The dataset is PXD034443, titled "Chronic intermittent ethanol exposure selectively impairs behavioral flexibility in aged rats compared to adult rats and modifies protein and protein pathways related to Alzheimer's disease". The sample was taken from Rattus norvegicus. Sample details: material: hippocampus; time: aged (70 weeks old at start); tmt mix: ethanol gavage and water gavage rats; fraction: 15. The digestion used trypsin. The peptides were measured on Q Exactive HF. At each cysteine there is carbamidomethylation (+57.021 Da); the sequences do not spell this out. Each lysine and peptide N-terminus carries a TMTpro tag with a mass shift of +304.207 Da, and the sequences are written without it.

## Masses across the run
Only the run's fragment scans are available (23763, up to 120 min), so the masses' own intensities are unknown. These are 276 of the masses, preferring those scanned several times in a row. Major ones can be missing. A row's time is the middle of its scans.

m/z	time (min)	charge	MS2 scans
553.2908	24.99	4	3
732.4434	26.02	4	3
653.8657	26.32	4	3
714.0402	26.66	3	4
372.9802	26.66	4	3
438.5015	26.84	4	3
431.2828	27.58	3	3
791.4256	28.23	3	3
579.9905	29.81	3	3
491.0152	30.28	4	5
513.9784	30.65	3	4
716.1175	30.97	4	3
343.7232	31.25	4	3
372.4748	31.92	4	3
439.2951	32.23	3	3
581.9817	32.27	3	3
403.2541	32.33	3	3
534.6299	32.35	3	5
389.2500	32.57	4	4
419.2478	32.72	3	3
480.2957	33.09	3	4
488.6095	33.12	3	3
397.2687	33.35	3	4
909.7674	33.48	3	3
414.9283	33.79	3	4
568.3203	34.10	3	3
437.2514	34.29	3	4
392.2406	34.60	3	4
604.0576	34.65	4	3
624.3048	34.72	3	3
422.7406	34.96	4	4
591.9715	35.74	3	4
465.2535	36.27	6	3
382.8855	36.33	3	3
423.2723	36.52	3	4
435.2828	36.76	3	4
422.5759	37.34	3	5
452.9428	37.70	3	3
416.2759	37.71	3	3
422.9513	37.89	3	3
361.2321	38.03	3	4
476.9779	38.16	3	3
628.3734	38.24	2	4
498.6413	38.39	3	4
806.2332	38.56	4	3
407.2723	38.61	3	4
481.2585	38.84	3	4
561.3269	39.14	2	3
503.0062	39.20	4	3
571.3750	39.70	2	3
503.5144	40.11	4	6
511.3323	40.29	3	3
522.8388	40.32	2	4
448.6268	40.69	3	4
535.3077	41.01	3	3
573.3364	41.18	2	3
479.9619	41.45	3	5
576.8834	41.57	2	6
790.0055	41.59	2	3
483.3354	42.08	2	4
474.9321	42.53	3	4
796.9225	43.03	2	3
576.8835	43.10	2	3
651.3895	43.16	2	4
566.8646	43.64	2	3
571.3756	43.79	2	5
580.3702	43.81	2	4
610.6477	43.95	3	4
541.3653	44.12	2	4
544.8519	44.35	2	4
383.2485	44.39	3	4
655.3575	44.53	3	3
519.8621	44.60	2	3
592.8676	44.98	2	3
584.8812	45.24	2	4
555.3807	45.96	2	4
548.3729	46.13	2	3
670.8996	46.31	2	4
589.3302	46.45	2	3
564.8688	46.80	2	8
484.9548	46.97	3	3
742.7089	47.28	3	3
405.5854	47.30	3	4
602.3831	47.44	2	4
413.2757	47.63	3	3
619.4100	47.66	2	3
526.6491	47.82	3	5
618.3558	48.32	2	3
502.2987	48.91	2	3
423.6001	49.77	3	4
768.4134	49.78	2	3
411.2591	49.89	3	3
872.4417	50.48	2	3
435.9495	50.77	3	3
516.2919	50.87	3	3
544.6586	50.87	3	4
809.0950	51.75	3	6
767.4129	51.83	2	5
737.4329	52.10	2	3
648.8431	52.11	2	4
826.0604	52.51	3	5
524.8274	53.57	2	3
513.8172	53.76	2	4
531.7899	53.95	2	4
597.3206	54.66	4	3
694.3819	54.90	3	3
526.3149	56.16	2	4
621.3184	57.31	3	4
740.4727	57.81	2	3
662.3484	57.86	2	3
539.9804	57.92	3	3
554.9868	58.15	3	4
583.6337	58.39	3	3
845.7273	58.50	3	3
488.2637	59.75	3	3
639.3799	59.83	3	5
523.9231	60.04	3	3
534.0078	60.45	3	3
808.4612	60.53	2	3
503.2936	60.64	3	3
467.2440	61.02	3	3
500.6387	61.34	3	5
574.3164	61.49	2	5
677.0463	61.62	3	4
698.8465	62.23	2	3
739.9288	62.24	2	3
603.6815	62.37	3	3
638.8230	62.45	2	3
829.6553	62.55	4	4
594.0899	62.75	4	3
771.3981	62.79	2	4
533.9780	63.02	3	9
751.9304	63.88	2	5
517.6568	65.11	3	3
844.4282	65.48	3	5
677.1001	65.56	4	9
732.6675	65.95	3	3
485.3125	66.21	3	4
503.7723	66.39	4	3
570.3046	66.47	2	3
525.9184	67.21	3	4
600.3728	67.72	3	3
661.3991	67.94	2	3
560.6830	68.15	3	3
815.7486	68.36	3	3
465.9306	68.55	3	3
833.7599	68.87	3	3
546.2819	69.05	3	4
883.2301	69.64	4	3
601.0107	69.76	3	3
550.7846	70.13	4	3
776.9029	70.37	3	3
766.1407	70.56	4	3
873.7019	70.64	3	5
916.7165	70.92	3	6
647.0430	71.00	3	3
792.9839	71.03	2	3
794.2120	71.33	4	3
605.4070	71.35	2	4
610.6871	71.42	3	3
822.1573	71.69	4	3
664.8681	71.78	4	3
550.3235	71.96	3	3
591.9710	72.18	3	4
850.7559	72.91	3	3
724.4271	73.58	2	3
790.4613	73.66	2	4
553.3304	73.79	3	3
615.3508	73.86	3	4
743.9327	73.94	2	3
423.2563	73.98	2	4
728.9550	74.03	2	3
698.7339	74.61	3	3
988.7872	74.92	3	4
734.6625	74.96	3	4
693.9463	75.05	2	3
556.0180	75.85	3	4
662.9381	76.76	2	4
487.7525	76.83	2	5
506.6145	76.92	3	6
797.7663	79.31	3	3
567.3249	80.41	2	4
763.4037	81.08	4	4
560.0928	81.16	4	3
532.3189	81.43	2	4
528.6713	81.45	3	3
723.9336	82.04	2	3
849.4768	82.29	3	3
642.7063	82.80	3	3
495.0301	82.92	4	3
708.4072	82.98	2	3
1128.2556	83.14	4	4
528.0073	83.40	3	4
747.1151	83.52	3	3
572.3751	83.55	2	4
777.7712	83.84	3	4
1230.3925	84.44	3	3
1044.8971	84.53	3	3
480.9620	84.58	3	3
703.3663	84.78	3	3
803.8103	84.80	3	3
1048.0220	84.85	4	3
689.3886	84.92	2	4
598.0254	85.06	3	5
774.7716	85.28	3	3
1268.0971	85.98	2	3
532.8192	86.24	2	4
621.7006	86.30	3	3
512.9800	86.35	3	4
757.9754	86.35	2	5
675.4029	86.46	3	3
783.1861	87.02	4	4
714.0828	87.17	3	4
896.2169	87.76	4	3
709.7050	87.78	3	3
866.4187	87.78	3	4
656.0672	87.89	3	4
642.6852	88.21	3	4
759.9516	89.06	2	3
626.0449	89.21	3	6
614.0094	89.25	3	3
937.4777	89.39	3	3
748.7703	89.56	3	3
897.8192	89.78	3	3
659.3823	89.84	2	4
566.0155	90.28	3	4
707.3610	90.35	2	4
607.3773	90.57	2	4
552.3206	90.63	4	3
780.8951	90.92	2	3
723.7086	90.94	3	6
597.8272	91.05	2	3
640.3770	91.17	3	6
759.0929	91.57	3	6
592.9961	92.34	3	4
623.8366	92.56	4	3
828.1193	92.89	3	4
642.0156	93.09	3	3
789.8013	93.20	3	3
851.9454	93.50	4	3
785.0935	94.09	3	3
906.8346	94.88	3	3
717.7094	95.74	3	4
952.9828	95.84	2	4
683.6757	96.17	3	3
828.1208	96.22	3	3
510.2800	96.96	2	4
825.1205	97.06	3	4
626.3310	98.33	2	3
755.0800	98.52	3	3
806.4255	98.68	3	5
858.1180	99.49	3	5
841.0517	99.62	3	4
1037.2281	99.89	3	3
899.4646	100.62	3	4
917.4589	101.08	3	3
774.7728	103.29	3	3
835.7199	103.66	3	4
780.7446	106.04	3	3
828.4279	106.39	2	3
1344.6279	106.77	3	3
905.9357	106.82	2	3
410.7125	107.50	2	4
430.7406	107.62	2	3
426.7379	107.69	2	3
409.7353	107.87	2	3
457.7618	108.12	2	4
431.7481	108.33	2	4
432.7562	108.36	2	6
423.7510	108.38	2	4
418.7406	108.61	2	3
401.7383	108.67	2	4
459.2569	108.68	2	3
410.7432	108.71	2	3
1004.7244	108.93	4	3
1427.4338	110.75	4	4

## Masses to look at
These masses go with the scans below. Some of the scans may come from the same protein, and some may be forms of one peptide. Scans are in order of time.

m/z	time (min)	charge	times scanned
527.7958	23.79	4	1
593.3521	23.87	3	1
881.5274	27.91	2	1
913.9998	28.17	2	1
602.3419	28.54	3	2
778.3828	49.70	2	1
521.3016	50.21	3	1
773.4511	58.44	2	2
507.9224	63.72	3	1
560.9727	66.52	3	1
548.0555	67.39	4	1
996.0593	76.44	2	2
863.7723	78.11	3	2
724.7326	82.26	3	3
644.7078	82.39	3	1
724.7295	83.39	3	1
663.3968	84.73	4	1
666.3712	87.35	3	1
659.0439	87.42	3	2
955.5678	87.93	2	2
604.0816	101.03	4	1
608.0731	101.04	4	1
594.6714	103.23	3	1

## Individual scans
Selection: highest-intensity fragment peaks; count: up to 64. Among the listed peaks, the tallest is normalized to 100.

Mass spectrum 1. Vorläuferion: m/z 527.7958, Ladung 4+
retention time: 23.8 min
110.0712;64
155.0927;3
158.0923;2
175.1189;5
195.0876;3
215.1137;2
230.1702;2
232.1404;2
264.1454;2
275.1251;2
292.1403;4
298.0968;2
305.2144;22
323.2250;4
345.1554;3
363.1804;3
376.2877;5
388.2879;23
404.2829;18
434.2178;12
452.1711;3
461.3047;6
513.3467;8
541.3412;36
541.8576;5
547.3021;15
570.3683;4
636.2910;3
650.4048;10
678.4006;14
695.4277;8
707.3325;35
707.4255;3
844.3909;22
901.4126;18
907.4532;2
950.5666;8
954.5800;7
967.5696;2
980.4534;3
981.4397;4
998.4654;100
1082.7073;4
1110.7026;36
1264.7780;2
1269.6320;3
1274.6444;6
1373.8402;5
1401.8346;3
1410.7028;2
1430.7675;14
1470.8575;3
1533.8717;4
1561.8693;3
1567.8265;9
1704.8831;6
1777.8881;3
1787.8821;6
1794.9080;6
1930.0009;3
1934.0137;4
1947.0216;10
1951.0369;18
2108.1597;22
Suggested sequence: VHHKPGHCIAMGR - firm
Protein: Cytosolic acyl coenzyme A thioester hydrolase (Acot7, Q64559)
Fragment matches:
* 110.07 = imm. H
* 158.09 = y1-NH3+
* 175.12 = y1+
* 195.09 = int(GH)
* 215.11 = y2-NH3+
* 232.14 = y2+
* 275.13 = int(HH)
* 292.14 = int(PGH)
* 298.10 = int(HC)
* 305.21 = cleaved tag
* 363.18 = y3+
* 376.29 = a1+
* 404.28 = b1+
* 434.22 = y4+
* 452.17 = int(PGHC)
* 513.35 = a2+
* 541.34 = b2+
* 547.30 = y5+
* 570.37 = int(HK)
* 636.29 = int(PGHCIA)
* 650.40 = a3+
* 678.40 = b3+
* 707.33 = y6+
* 707.43 = int(HHK)
* 844.39 = y7+
* 901.41 = y8+
* 981.44 = y9-NH3+
* 998.47 = y9+
* 1082.71 = a4+
* 1110.70 = b4+
* 1264.78 = b6+
* 1373.84 = a7+
* 1401.83 = b7+
* 1430.77 = y10+
* 1533.87 = a8+
* 1561.87 = b8+
* 1567.83 = y11+
* 1704.88 = y12+
* 2108.16 = precursor+

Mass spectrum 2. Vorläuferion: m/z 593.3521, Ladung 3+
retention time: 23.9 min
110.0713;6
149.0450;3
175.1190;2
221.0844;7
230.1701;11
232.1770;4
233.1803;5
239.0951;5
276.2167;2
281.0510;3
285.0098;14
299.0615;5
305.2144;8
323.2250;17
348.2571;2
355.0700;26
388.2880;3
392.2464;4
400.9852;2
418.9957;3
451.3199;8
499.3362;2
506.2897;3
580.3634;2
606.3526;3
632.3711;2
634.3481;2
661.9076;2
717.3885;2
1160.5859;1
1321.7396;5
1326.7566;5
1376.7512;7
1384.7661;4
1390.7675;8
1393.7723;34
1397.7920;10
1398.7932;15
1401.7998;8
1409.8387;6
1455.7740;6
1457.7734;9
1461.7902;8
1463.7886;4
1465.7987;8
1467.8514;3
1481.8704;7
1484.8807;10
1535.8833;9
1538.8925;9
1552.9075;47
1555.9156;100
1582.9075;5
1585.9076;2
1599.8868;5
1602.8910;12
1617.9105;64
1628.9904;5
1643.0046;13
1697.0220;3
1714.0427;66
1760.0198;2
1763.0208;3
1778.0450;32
Suggested sequence: SNQM[+15.9949]NKK - good
Protein: Dynamin-1 (Dnm1, P21575)
Fragment matches:
* 305.21 = cleaved tag
* 392.25 = b1+
* 451.32 = y1+
* 499.34 = y3++
* 506.29 = b2+
* 606.35 = a3+
* 634.35 = b3+
* 717.39 = b4-CH4SO+
* 1778.05 = precursor+

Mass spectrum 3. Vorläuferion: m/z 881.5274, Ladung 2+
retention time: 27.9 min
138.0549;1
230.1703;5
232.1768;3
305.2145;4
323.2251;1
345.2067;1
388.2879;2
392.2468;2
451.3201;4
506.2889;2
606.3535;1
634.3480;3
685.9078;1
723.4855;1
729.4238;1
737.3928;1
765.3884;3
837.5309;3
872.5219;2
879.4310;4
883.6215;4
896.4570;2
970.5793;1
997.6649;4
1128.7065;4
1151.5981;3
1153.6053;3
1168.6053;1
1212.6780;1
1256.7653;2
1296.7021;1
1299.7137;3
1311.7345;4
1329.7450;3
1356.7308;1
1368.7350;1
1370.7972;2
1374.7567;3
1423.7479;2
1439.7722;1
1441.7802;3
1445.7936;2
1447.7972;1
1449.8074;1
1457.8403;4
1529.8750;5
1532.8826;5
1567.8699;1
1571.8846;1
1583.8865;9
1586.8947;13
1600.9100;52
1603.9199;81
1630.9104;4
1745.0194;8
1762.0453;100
Against scan 2, the neutral mass is about 15.99 Da lighter. Shared peaks include that scan's b1+, b2+, b3+ and y1+.
Suggested sequence: SNQMNKK - good
Protein: Dynamin-1 (Dnm1, P21575)
Fragment matches:
* 305.21 = cleaved tag
* 392.25 = b1+
* 451.32 = y1+
* 506.29 = b2+
* 606.35 = a3+
* 634.35 = b3+
* 685.91 = y6++
* 737.39 = a4+
* 765.39 = b4+
* 872.52 = precursor-H2O++
* 879.43 = b5+
* 883.62 = y2+
* 997.66 = y3+
* 1128.71 = y4+
* 1256.77 = y5+
* 1311.73 = b6+
* 1370.80 = y6+
* 1762.05 = precursor+

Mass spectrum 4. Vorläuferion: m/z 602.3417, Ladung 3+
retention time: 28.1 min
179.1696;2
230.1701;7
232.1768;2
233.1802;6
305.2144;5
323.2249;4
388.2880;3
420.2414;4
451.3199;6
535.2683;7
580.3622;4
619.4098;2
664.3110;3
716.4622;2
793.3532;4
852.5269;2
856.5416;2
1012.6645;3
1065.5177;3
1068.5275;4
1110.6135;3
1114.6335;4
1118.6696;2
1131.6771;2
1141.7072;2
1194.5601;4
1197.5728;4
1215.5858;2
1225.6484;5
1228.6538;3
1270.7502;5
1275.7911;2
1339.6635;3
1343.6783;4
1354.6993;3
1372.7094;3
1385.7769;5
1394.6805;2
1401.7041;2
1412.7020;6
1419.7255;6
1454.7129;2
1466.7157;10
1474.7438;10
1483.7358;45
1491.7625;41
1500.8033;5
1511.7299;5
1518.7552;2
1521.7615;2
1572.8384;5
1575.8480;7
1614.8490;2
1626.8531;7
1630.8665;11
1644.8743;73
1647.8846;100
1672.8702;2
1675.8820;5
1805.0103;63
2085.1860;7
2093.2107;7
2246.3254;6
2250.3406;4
Suggested sequence: DDEEKEK - good
Protein: Dynamin-1 (Dnm1, P21575) (or a close relative)
Fragment matches:
* 305.21 = cleaved tag
* 420.24 = b1+
* 451.32 = y1+
* 535.27 = b2+
* 580.36 = y2+
* 664.31 = b3+
* 793.35 = b4+
* 1012.66 = y3+
* 1141.71 = y4+
* 1225.65 = b5+
* 1270.75 = y5+
* 1354.70 = b6+
* 1385.78 = y6+
* 1805.01 = precursor+

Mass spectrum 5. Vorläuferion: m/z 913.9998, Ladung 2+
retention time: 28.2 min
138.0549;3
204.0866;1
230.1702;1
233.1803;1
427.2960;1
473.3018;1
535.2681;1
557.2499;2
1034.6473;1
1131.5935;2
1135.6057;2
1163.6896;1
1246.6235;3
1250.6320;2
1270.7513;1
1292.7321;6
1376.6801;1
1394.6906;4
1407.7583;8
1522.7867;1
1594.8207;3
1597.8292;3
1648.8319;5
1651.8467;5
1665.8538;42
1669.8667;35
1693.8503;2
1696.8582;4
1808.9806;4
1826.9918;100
Suggested sequence: DDEEKEK and a sodium ion in place of a proton (+21.982 Da), position not fixed by the fragments - tentative
Protein: Dynamin-1 (Dnm1, P21575) (or a close relative), if the peptide is right
Fragment matches:
* 535.27 = b2+
* 1034.65 = y3+
* 1163.69 = y4+
* 1292.73 = y5+
* 1376.68 = b6+
* 1407.76 = y6+
* 1826.99 = precursor+

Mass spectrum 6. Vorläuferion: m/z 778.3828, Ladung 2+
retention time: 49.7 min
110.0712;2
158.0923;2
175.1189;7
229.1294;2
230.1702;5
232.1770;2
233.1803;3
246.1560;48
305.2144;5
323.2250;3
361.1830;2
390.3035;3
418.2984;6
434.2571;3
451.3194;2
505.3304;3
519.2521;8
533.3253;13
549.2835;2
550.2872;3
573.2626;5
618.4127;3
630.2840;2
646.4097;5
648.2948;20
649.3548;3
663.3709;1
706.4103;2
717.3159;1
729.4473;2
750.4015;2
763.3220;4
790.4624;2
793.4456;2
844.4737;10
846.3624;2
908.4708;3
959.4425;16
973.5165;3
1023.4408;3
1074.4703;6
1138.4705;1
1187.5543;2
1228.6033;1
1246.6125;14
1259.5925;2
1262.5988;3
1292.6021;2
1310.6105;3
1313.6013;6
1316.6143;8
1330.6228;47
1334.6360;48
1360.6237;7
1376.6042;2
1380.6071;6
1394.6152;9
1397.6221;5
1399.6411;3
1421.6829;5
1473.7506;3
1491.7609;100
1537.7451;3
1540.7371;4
Suggested sequence: LDLM[+15.9949]DEGTDAR - firm
Protein: Dynamin-1 (Dnm1, P21575) (or a close relative)
Fragment matches:
* 158.09 = y1-NH3+
* 175.12 = y1+
* 229.13 = y2-NH3+
* 246.16 = y2+
* 305.21 = cleaved tag
* 361.18 = y3+
* 390.30 = a1+
* 418.30 = b1+
* 505.33 = a2+
* 519.25 = y5+
* 533.33 = b2+
* 618.41 = a3+
* 630.28 = y6-H2O+
* 646.41 = b3+
* 648.29 = y6+
* 729.45 = b4-CH4SO+
* 763.32 = y7+
* 793.45 = b4+
* 844.47 = b5-CH4SO+
* 846.36 = y8-CH4SO+
* 908.47 = b5+
* 959.44 = y9-CH4SO+
* 973.52 = b6-CH4SO+
* 1023.44 = y9+
* 1074.47 = y10-CH4SO+
* 1138.47 = y10+
* 1246.61 = b9-CH4SO+
* 1292.60 = b9-H2O+
* 1310.61 = b9+

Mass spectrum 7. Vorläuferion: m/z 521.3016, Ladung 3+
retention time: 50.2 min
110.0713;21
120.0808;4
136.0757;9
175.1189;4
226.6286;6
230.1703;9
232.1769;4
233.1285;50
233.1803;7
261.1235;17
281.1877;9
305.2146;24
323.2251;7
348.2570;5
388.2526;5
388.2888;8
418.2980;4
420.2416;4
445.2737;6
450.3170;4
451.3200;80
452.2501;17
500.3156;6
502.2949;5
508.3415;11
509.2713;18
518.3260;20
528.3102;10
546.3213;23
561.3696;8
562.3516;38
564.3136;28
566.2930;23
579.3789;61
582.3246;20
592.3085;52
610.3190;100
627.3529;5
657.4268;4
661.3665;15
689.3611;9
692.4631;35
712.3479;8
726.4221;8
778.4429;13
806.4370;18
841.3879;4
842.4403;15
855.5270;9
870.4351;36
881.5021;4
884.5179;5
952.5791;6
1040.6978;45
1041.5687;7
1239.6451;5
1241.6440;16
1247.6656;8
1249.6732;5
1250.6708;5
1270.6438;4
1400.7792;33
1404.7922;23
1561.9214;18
Suggested sequence: M[+15.9949]GTPYLQK - firm
Protein: Dynamin-1 (Dnm1, P21575)
Fragment matches:
* 136.08 = imm. Y
* 233.13 = int(PY-CO)
* 261.12 = int(PY)
* 305.21 = cleaved tag
* 445.27 = b2-CH4SO+
* 451.32 = y1+
* 452.25 = b1+
* 509.27 = b2+
* 546.32 = b3-CH4SO+
* 561.37 = y2-H2O+
* 562.35 = y2-NH3+
* 579.38 = y2+
* 582.32 = a3+
* 592.31 = b3-H2O+
* 610.32 = b3+
* 689.36 = b4-H2O+
* 692.46 = y3+
* 806.44 = b5-CH4SO+
* 842.44 = a5+
* 855.53 = y4+
* 870.44 = b5+
* 952.58 = y5+

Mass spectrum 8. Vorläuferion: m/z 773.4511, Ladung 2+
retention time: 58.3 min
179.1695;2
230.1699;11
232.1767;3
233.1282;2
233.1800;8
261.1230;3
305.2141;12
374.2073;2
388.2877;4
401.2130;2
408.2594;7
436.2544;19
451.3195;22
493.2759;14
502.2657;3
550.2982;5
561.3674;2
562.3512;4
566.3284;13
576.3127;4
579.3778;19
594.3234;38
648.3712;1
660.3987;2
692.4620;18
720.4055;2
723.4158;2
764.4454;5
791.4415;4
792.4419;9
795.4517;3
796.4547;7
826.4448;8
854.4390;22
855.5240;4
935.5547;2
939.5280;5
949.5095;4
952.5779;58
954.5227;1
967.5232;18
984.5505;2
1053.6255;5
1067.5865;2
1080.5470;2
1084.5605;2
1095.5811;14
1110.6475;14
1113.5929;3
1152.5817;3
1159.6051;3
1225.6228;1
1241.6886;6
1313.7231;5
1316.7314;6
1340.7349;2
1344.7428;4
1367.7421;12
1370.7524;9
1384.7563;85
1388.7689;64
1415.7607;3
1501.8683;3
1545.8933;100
Compared with scan 7, the neutral mass is about 16.00 Da lighter. Shared peaks include scan 7's y1+, y2+, y3+, y4+ and y5+. Shifted by that mass: scan 7's b1+ to 436.25, b2+ to 493.28, b3+ to 594.32, b5+ to 854.44.
Suggested sequence: MGTPYLQK - firm
Protein: Dynamin-1 (Dnm1, P21575)
Fragment matches:
* 233.13 = int(PY-CO)
* 261.12 = int(PY)
* 305.21 = cleaved tag
* 374.21 = int(PYL)
* 408.26 = a1+
* 436.25 = b1+
* 451.32 = y1+
* 493.28 = b2+
* 502.27 = int(PYLQ)
* 561.37 = y2-H2O+
* 562.35 = y2-NH3+
* 566.33 = a3+
* 576.31 = b3-H2O+
* 579.38 = y2+
* 594.32 = b3+
* 692.46 = y3+
* 764.45 = precursor-H2O++
* 826.44 = a5+
* 854.44 = b5+
* 855.52 = y4+
* 935.55 = y5-NH3+
* 939.53 = a6+
* 949.51 = b6-H2O+
* 952.58 = y5+
* 967.52 = b6+
* 1053.63 = y6+
* 1067.59 = a7+
* 1095.58 = b7+
* 1110.65 = y7+
* 1545.89 = precursor+

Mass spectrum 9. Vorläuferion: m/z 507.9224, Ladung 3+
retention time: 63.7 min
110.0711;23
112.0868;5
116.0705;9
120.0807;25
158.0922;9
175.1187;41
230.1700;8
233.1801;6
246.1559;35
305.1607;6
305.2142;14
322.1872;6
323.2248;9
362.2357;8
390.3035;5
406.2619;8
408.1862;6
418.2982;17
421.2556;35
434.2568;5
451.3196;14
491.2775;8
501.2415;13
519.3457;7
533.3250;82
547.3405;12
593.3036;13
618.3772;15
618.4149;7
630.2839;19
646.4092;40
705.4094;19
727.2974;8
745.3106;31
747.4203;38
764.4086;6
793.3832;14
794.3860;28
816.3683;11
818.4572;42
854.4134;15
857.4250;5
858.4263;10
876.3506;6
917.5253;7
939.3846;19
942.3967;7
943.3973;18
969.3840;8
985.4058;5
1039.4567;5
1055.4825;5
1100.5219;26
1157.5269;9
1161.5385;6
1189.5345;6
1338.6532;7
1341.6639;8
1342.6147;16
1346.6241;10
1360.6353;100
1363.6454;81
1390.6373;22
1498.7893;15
Compared with scan 6, this peptide measures about 34.01 Da lighter. Shared peaks include that scan's b1+, b2+, b3+, y1+ and y2+.
Suggested sequence: LDLMDEGT[-18.0106]DAR - fair or LDLMDEGTD[-18.0106]AR - speculative
Localization is not certain.
Protein: Dynamin-1 (Dnm1, P21575) (or a close relative)
Fragment matches (top candidate):
* 112.09 = imm. R-NH3
* 158.09 = y1-NH3+
* 175.12 = y1+
* 246.16 = y2+
* 305.21 = cleaved tag
* 390.30 = a1+
* 418.30 = b1+
* 501.24 = y5+
* 533.33 = b2+
* 618.41 = a3+
* 630.28 = y6+
* 646.41 = b3+
* 727.30 = y7-H2O+
* 745.31 = y7+
* 876.35 = y8+

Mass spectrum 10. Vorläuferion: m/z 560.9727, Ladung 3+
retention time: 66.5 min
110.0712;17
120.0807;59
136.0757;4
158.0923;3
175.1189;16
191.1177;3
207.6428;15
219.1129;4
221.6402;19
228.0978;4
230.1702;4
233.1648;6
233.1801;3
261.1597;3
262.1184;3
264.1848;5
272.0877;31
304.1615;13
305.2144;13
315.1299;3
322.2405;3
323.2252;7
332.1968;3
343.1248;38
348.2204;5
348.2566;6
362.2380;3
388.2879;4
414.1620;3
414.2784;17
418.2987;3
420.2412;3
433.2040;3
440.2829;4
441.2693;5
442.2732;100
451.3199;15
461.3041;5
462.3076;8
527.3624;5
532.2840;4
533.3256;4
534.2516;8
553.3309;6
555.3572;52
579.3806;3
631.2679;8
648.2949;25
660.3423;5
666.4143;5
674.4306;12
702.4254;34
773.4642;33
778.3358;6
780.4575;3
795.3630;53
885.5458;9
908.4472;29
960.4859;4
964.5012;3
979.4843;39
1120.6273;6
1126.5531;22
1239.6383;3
Suggested sequence: HIFALFNTEQ[+0.9840]R - firm
Protein: Dynamin-1 (Dnm1, P21575)
Fragment matches:
* 110.07 = imm. H
* 120.08 = imm. F
* 158.09 = y1-NH3+
* 175.12 = y1+
* 191.12 = int(FA-CO)
* 219.11 = int(FA)
* 221.64 = b1++
* 233.16 = int(IF-CO)
* 261.16 = int(IF)
* 262.12 = int(FN)
* 304.16 = y2+
* 305.21 = cleaved tag
* 332.20 = int(IFA)
* 414.28 = a1+
* 433.20 = y3+
* 442.27 = b1+
* 527.36 = a2+
* 534.25 = y4+
* 555.36 = b2+
* 631.27 = y5-NH3+
* 648.29 = y5+
* 674.43 = a3+
* 702.43 = b3+
* 773.46 = b4+
* 778.34 = y6-NH3+
* 795.36 = y6+
* 908.45 = y7+
* 979.48 = y8+
* 1126.55 = y9+
* 1239.64 = y10+

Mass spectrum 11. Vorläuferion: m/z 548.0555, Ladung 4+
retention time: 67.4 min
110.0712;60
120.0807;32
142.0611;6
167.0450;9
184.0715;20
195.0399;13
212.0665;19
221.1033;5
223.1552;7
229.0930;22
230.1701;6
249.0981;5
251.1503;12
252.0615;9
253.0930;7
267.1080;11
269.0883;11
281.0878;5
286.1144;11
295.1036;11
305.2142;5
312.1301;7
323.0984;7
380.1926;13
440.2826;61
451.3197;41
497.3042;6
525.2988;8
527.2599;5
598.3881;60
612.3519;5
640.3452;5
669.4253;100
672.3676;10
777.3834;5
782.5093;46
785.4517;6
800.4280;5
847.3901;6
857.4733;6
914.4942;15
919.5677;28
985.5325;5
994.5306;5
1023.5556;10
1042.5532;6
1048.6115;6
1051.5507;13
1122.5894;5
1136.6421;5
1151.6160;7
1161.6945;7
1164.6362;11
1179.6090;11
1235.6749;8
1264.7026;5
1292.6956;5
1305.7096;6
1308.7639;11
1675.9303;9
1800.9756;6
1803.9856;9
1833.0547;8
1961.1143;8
Suggested sequence: NNGAGYFLEHLAFK - firm
Protein: Cytochrome b-c1 complex subunit 1, mitochondrial (Uqcrc1, Q68FY0)
Fragment matches:
* 110.07 = imm. H
* 120.08 = imm. F
* 223.16 = int(HL-CO)
* 249.10 = int(EH-H2O)
* 251.15 = int(HL)
* 267.11 = int(EH)
* 305.21 = cleaved tag
* 380.19 = int(LEH)
* 451.32 = y1+
* 527.26 = int(FLEH)
* 598.39 = y2+
* 669.43 = y3+
* 782.51 = y4+
* 919.57 = y5+
* 1048.61 = y6+
* 1161.69 = y7+
* 1308.76 = y8+

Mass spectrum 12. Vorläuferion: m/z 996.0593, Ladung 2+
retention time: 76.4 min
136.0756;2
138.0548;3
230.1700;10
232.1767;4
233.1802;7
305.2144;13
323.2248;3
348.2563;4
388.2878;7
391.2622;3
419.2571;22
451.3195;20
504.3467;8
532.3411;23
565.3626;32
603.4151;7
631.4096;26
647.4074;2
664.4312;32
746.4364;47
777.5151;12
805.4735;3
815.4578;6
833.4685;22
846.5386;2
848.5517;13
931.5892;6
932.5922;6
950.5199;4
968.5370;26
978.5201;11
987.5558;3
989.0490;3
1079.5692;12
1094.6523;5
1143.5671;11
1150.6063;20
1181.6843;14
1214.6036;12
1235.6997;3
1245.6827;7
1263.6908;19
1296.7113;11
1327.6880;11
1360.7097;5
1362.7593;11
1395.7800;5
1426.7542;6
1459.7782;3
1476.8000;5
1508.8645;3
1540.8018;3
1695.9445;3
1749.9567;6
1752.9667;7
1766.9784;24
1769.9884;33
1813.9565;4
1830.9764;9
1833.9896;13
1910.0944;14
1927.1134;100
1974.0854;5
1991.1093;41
Suggested sequence: NLVDSYM[+15.9949]AIVNK - firm
Protein: Dynamin-1 (Dnm1, P21575)
Fragment matches:
* 136.08 = imm. Y
* 305.21 = cleaved tag
* 391.26 = a1+
* 419.26 = b1+
* 451.32 = y1+
* 504.35 = a2+
* 532.34 = b2+
* 565.36 = y2+
* 603.42 = a3+
* 631.41 = b3+
* 647.41 = y3-NH3+
* 664.43 = y3+
* 746.44 = b4+
* 777.52 = y4+
* 805.47 = a5+
* 815.46 = b5-H2O+
* 833.47 = b5+
* 848.55 = y5+
* 931.59 = y6-CH4SO+
* 932.59 = y6-CH4SO+ M+1
* 978.52 = b6-H2O+
* 1079.57 = b7-CH4SO+
* 1094.65 = y7-CH4SO+
* 1143.57 = b7+
* 1150.61 = b8-CH4SO+
* 1181.68 = y8-CH4SO+
* 1214.60 = b8+
* 1245.68 = y8+
* 1263.69 = b9-CH4SO+
* 1296.71 = y9-CH4SO+
* 1327.69 = b9+
* 1360.71 = y9+
* 1362.76 = b10-CH4SO+
* 1395.78 = y10-CH4SO+
* 1426.75 = b10+
* 1459.78 = y10+
* 1476.80 = b11-CH4SO+
* 1508.86 = y11-CH4SO+
* 1540.80 = b11+
* 1991.11 = precursor+

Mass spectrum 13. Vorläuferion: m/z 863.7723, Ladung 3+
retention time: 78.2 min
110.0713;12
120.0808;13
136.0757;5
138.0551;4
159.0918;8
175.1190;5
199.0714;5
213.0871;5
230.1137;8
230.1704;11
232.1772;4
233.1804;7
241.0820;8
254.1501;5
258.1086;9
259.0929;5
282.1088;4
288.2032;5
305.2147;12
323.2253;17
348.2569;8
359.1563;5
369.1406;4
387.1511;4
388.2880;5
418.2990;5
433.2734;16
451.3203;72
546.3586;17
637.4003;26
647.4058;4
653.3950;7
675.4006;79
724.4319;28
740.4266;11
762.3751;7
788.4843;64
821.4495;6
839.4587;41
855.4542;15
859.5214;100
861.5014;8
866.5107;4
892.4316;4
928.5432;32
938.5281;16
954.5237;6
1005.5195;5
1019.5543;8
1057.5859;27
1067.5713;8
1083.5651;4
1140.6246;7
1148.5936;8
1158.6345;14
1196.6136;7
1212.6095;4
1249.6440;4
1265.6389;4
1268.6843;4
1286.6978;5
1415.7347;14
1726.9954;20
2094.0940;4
Suggested sequence: not identified

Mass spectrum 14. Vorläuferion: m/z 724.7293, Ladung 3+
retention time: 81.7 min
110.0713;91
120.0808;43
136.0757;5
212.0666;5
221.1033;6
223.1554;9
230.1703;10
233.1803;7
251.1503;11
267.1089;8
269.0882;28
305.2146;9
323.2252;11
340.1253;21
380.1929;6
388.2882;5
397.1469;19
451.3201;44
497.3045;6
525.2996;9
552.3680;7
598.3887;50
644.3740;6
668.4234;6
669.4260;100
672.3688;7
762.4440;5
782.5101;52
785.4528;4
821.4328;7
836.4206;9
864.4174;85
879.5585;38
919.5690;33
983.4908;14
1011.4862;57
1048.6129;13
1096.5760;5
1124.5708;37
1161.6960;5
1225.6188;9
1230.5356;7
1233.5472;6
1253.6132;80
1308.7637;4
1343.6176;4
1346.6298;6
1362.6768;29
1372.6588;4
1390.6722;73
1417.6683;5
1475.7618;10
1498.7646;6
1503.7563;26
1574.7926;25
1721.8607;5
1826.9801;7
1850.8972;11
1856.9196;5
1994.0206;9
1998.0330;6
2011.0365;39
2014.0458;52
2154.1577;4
Suggested sequence: N[-17.0265]NGAGYFLEHLAFK - speculative or NN[-17.0265]GAGYFLEHLAFK - speculative
Localization is not certain.
Protein: Cytochrome b-c1 complex subunit 1, mitochondrial (Uqcrc1, Q68FY0), if the peptide is right
Fragment matches (top candidate):
* 110.07 = imm. H
* 120.08 = imm. F
* 136.08 = imm. Y
* 223.16 = int(HL-CO)
* 251.15 = int(HL)
* 267.11 = int(EH)
* 305.21 = cleaved tag
* 380.19 = int(LEH)
* 451.32 = y1+
* 598.39 = y2+
* 669.43 = y3+
* 782.51 = y4+
* 836.42 = a6+
* 864.42 = b6+
* 919.57 = y5+
* 983.49 = a7+
* 1011.49 = b7+
* 1048.61 = y6+
* 1096.58 = a8+
* 1124.57 = b8+
* 1161.70 = y7+
* 1225.62 = a9+
* 1253.61 = b9+
* 1308.76 = y8+
* 1362.68 = a10+
* 1372.66 = b10-H2O+
* 1390.67 = b10+
* 1475.76 = a11+
* 1503.76 = b11+
* 1574.79 = b12+
* 1721.86 = b13+

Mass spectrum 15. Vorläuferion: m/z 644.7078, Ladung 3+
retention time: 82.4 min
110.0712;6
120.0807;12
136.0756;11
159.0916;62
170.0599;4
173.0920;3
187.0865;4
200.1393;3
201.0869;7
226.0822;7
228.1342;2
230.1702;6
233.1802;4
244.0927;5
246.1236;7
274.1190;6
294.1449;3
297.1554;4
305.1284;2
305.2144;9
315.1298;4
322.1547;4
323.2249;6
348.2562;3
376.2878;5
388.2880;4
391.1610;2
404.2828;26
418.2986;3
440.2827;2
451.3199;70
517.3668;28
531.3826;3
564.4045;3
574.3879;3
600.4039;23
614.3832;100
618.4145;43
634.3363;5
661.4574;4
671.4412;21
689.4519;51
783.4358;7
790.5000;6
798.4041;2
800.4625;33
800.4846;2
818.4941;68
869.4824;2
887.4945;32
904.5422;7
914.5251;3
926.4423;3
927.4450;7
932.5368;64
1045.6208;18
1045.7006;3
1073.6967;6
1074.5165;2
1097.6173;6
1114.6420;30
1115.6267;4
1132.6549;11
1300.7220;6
Suggested sequence: VLTAENLSWYK - firm
Protein: Dynamin-1 (Dnm1, P21575)
Fragment matches:
* 136.08 = imm. Y
* 159.09 = imm. W
* 173.09 = int(TA)
* 200.14 = int(NL-CO)
* 201.09 = int(AE)
* 226.08 = int(EN-H2O)
* 228.13 = int(NL)
* 244.09 = int(EN)
* 246.12 = int(SW-CO)
* 274.12 = int(SW)
* 305.21 = cleaved tag
* 315.13 = int(AEN)
* 376.29 = a1+
* 404.28 = b1+
* 451.32 = y1+
* 517.37 = b2+
* 600.40 = b3-H2O+
* 614.38 = y2+
* 618.41 = b3+
* 661.46 = a4+
* 671.44 = b4-H2O+
* 689.45 = b4+
* 783.44 = y3-NH3+
* 790.50 = a5+
* 800.46 = y3+
* 800.48 = b5-H2O+
* 818.49 = b5+
* 869.48 = y4-H2O+
* 887.49 = y4+
* 904.54 = a6+
* 914.53 = b6-H2O+
* 932.54 = b6+
* 1045.62 = b7+
* 1115.63 = b8-NH3+
* 1132.65 = b8+
* 1300.72 = b9-H2O+

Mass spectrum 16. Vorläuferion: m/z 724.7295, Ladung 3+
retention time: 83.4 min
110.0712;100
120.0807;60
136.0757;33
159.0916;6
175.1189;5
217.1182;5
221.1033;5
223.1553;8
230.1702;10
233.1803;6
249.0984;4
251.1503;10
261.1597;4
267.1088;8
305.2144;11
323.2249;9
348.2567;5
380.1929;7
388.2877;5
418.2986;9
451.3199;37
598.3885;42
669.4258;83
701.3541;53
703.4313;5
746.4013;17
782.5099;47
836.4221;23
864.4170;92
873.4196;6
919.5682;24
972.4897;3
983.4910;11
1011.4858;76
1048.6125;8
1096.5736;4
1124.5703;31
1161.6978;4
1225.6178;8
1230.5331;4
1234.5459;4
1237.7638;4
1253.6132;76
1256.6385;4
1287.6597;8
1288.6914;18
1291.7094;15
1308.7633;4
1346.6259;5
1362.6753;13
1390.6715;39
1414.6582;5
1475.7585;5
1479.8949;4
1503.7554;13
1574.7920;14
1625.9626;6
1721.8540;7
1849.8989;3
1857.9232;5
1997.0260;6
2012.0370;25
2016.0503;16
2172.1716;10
Suggested sequence: NN[-17.0265]GAGYFLEHLAFK - speculative or N[-17.0265]NGAGYFLEHLAFK - speculative
Localization is not certain.
Protein: Cytochrome b-c1 complex subunit 1, mitochondrial (Uqcrc1, Q68FY0), if the peptide is right
Fragment matches (top candidate):
* 110.07 = imm. H
* 120.08 = imm. F
* 136.08 = imm. Y
* 223.16 = int(HL-CO)
* 249.10 = int(EH-H2O)
* 251.15 = int(HL)
* 261.16 = int(FL)
* 267.11 = int(EH)
* 305.21 = cleaved tag
* 380.19 = int(LEH)
* 451.32 = y1+
* 598.39 = y2+
* 669.43 = y3+
* 701.35 = b5+
* 782.51 = y4+
* 836.42 = a6+
* 864.42 = b6+
* 919.57 = y5+
* 983.49 = a7+
* 1011.49 = b7+
* 1048.61 = y6+
* 1096.57 = a8+
* 1124.57 = b8+
* 1161.70 = y7+
* 1225.62 = a9+
* 1253.61 = b9+
* 1308.76 = y8+
* 1362.68 = a10+
* 1390.67 = b10+
* 1475.76 = a11+
* 1503.76 = b11+
* 1574.79 = b12+
* 1721.85 = b13+
* 2172.17 = precursor+

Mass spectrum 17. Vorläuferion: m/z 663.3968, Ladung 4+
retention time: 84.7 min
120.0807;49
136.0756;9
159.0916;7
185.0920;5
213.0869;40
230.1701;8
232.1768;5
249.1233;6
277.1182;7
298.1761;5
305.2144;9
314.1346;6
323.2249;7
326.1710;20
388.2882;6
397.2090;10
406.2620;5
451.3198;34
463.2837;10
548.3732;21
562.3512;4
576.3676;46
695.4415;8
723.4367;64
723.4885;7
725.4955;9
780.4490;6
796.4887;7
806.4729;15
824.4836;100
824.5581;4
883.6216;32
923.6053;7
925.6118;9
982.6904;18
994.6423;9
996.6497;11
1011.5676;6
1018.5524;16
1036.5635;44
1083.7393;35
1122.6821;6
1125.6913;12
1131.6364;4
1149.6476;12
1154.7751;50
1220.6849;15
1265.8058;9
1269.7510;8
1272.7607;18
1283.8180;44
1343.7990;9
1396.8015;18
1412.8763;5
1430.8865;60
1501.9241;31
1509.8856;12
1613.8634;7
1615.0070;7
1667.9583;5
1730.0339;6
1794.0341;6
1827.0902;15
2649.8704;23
Suggested sequence: TGLFTPDLAFEATVKK - firm
Protein: Dynamin-1 (Dnm1, P21575)
Fragment matches:
* 120.08 = imm. F
* 185.09 = int(PD-CO)
* 213.09 = int(PD)
* 249.12 = int(FT)
* 277.12 = int(FE)
* 305.21 = cleaved tag
* 314.13 = int(TPD)
* 326.17 = int(PDL)
* 397.21 = int(PDLA)
* 406.26 = b1+
* 451.32 = y1+
* 463.28 = b2+
* 548.37 = a3+
* 576.37 = b3+
* 695.44 = a4+
* 723.44 = b4+
* 796.49 = a5+
* 806.47 = b5-H2O+
* 824.48 = b5+
* 883.62 = y2+
* 982.69 = y3+
* 1018.55 = b7-H2O+
* 1036.56 = b7+
* 1083.74 = y4+
* 1131.64 = b8-H2O+
* 1149.65 = b8+
* 1154.78 = y5+
* 1220.68 = b9+
* 1265.81 = y6-H2O+
* 1283.82 = y6+
* 1412.88 = y7-H2O+
* 1430.89 = y7+
* 1501.92 = y8+
* 1615.01 = y9+
* 1730.03 = y10+
* 1827.09 = y11+

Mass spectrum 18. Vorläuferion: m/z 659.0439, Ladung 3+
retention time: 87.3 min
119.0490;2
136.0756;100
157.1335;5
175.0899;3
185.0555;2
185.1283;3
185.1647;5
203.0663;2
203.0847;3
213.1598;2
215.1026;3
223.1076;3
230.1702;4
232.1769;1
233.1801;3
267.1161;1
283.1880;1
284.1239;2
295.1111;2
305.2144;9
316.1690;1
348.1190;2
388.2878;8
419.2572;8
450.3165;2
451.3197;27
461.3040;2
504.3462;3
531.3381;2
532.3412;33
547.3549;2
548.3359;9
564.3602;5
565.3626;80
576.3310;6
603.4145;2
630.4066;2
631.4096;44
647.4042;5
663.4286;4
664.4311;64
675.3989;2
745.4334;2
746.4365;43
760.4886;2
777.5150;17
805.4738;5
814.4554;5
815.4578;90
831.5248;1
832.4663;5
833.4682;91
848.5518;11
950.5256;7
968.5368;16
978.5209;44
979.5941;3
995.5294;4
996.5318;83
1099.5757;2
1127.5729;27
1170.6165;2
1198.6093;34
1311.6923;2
Against scan 12, this peptide measures about 15.99 Da lighter. The peaks in common include that scan's b3+, b4+, b5+, y1+, y2+, y3+, y4+ and y5+. Moved by the same mass: that scan's b7+ to 1127.57, b8+ to 1198.61, b9+ to 1311.69.
Suggested sequence: NLVDSYMAIVNK - firm
Protein: Dynamin-1 (Dnm1, P21575)
Fragment matches:
* 136.08 = imm. Y
* 157.13 = int(AI-CO)
* 175.09 = int(MA-CO)
* 185.06 = int(DS-H2O)
* 185.13 = int(AI)
* 185.16 = int(LV-CO)
* 203.07 = int(DS)
* 203.08 = int(MA)
* 213.16 = int(LV)
* 215.10 = int(VD)
* 267.12 = int(YM-CO)
* 283.19 = y2++
* 295.11 = int(YM)
* 305.21 = cleaved tag
* 316.17 = int(MAI)
* 419.26 = b1+
* 451.32 = y1+
* 504.35 = a2+
* 532.34 = b2+
* 547.35 = y2-H2O+
* 548.34 = y2-NH3+
* 565.36 = y2+
* 603.41 = a3+
* 631.41 = b3+
* 647.40 = y3-NH3+
* 664.43 = y3+
* 746.44 = b4+
* 760.49 = y4-NH3+
* 777.52 = y4+
* 805.47 = a5+
* 815.46 = b5-H2O+
* 831.52 = y5-NH3+
* 833.47 = b5+
* 848.55 = y5+
* 968.54 = a6+
* 978.52 = b6-H2O+
* 979.59 = y6+
* 996.53 = b6+
* 1099.58 = a7+
* 1127.57 = b7+
* 1170.62 = a8+
* 1198.61 = b8+
* 1311.69 = b9+

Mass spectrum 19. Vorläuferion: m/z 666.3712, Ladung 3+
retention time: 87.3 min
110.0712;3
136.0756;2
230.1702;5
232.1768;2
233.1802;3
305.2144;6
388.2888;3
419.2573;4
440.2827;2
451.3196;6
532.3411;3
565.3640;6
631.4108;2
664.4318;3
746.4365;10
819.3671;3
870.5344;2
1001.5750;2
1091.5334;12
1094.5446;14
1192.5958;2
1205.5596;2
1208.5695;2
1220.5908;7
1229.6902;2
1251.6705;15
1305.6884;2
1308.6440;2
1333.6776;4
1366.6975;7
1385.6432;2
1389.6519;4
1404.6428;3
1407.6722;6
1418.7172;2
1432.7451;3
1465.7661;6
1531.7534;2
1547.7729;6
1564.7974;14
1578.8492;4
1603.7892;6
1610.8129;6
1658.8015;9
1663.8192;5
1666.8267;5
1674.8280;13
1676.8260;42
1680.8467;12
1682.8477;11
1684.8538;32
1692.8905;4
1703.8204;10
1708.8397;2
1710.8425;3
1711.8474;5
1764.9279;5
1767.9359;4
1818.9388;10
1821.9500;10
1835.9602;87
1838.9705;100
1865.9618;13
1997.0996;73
Suggested sequence: unknown

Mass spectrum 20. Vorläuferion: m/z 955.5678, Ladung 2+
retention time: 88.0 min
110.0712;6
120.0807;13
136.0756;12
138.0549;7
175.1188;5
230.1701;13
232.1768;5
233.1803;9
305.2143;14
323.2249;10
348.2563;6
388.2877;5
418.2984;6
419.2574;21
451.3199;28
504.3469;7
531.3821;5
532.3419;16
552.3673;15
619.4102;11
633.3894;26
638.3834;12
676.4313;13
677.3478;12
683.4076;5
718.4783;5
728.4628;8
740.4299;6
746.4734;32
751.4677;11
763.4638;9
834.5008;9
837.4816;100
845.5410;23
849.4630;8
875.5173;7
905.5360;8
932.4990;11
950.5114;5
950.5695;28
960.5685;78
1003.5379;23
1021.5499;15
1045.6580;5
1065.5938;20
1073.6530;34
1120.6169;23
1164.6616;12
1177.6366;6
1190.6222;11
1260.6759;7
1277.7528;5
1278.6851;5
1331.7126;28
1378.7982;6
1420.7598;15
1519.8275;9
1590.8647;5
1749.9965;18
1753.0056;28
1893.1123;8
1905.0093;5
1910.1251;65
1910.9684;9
Suggested sequence: NLTLVDLPGMTK - firm
Protein: Dynamin-1 (Dnm1, P21575) (or a close relative)
Fragment matches:
* 305.21 = cleaved tag
* 419.26 = b1+
* 451.32 = y1+
* 504.35 = a2+
* 532.34 = b2+
* 552.37 = y2+
* 633.39 = b3+
* 683.41 = y3+
* 718.48 = a4+
* 728.46 = b4-H2O+
* 740.43 = y4+
* 746.47 = b4+
* 837.48 = y5+
* 845.54 = b5+
* 950.57 = y6+
* 960.57 = b6+
* 1045.66 = a7+
* 1065.59 = y7+
* 1073.65 = b7+
* 1164.66 = y8+
* 1277.75 = y9+
* 1378.80 = y10+
* 1910.13 = precursor+

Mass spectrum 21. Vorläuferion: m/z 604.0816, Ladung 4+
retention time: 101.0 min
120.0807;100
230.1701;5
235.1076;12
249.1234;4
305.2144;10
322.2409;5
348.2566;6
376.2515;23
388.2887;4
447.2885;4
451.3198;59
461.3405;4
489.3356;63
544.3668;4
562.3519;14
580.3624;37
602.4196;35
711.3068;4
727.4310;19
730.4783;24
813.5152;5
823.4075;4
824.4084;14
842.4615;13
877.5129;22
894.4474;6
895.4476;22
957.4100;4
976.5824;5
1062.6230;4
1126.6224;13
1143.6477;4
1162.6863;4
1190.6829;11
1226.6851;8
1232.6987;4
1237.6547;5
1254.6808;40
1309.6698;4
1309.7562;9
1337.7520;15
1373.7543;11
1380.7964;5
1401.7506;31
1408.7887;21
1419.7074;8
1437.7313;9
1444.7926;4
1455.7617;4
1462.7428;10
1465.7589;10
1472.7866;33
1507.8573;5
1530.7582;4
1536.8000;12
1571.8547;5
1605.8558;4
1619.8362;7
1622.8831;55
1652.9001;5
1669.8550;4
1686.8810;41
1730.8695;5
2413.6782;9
Suggested sequence: none found

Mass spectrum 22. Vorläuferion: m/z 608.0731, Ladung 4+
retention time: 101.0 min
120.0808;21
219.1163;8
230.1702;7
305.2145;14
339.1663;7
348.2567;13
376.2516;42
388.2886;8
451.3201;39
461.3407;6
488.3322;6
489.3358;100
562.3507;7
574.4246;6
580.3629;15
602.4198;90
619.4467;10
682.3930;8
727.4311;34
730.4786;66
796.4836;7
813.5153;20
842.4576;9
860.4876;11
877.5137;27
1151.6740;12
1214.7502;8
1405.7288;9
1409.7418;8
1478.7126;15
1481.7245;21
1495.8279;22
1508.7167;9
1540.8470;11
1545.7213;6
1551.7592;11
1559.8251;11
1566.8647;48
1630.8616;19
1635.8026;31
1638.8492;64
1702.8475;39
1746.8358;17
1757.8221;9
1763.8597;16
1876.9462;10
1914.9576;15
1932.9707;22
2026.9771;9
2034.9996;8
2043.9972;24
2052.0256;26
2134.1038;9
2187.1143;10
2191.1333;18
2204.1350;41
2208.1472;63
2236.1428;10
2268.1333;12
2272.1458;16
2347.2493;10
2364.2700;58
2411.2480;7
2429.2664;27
Suggested sequence: ALLQM[+15.9949]VQQFAVDFEK + a calcium ion in place of two protons (+37.947 Da) (site open) - good
Protein: Dynamin-1 (Dnm1, P21575) (or a close relative)
Fragment matches:
* 120.08 = imm. F
* 305.21 = cleaved tag
* 348.26 = a1+
* 376.25 = b1+
* 451.32 = y1+
* 461.34 = a2+
* 489.34 = b2+
* 562.35 = y2-H2O+
* 574.42 = a3+
* 580.36 = y2+
* 602.42 = b3+
* 727.43 = y3+
* 730.48 = b4+
* 813.52 = b5-CH4SO+
* 860.49 = b5-NH3+
* 877.51 = b5+
* 1635.80 = y11-CH4SO+
* 1638.85 = b12-CH4SO+
* 1702.85 = b12+
* 1763.86 = y12-CH4SO+
* 1876.95 = y13-CH4SO+
* 1914.96 = b14-CH4SO+
* 2429.27 = precursor+

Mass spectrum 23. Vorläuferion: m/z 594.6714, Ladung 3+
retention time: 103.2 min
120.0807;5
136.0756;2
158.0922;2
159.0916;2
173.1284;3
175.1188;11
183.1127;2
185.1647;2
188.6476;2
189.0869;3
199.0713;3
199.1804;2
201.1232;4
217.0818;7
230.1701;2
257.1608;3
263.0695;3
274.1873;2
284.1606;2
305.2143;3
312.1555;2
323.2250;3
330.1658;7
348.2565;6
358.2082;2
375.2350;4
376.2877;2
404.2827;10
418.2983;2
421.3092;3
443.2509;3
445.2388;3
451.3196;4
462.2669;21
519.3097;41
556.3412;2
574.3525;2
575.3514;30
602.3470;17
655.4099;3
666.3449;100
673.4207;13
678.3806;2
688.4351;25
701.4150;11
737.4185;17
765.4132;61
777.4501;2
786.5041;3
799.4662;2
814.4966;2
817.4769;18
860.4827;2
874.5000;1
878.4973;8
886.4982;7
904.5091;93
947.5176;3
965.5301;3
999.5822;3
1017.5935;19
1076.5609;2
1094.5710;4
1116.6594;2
Suggested sequence: VDM[+15.9949]VISELISTVR - firm
Protein: a variant or close relative of Dynamin-1 (Dnm1, P21575)
Fragment matches:
* 158.09 = y1-NH3+
* 173.13 = int(IS-CO)
* 175.12 = y1+
* 183.11 = int(IS-H2O)
* 189.09 = int(ST)
* 199.07 = int(SE-H2O)
* 201.12 = int(IS)
* 217.08 = int(SE)
* 257.16 = y2-NH3+
* 263.07 = int(DM[+15.9949])
* 274.19 = y2+
* 305.21 = cleaved tag
* 312.16 = int(ISE-H2O)
* 330.17 = int(ISE)
* 358.21 = y3-NH3+
* 375.24 = y3+
* 376.29 = a1+
* 404.28 = b1+
* 443.25 = int(ISEL)
* 445.24 = y4-NH3+
* 462.27 = y4+
* 519.31 = b2+
* 575.35 = y5+
* 602.35 = b3-CH4SO+
* 666.34 = b3+
* 688.44 = y6+
* 701.42 = b4-CH4SO+
* 737.42 = a4+
* 765.41 = b4+
* 799.47 = y7-H2O+
* 814.50 = b5-CH4SO+
* 817.48 = y7+
* 860.48 = b5-H2O+
* 878.50 = b5+
* 886.50 = y8-H2O+
* 904.51 = y8+
* 947.52 = b6-H2O+
* 965.53 = b6+
* 999.58 = y9-H2O+
* 1017.59 = y9+
* 1076.56 = b7-H2O+
* 1094.57 = b7+
* 1116.66 = y10+

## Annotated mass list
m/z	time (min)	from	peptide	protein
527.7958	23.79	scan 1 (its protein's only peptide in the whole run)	VHHKPGHCIAMGR	Acot7 (rests on one peptide)
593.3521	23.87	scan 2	SNQM[+15.9949]NKK	Dnm1
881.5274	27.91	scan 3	SNQMNKK	Dnm1
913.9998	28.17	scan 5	DDEEKEK with a sodium ion in place of a proton (+21.982 Da) (unlocalised) (only a guess)	Dnm1 (or a close relative), if the peptide is right
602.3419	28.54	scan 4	DDEEKEK	Dnm1 (or a close relative)
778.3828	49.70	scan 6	LDLM[+15.9949]DEGTDAR	Dnm1 (or a close relative)
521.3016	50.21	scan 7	M[+15.9949]GTPYLQK	Dnm1
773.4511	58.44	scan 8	MGTPYLQK	Dnm1
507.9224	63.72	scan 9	LDLMDEGT[-18.0106]DAR (site uncertain)	Dnm1 (or a close relative)
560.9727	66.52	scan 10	HIFALFNTEQ[+0.9840]R	Dnm1
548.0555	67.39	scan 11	NNGAGYFLEHLAFK	Uqcrc1
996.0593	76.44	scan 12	NLVDSYM[+15.9949]AIVNK	Dnm1
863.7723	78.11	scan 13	no label	-
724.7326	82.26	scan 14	N[-17.0265]NGAGYFLEHLAFK (only a guess)	Uqcrc1, if the peptide is right
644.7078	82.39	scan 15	VLTAENLSWYK	Dnm1
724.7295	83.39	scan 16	NN[-17.0265]GAGYFLEHLAFK (only a guess)	Uqcrc1, if the peptide is right
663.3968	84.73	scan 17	TGLFTPDLAFEATVKK	Dnm1
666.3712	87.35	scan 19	no label	-
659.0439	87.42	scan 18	NLVDSYMAIVNK	Dnm1
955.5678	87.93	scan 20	NLTLVDLPGMTK	Dnm1 (or a close relative)
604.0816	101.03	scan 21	no label	-
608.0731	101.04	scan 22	ALLQM[+15.9949]VQQFAVDFEK with a calcium ion in place of two protons (+37.947 Da) (unlocalised)	Dnm1 (or a close relative)
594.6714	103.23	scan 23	VDM[+15.9949]VISELISTVR	a variant or close relative of Dnm1

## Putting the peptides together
- Scans 2, 3, 4, 6, 7, 8, 9, 10, 12, 15, 17, 18, 20, 22 and 23: 11 peptides of Dynamin-1 (Dnm1, P21575) or of its close relatives. Scan 5 may belong here too.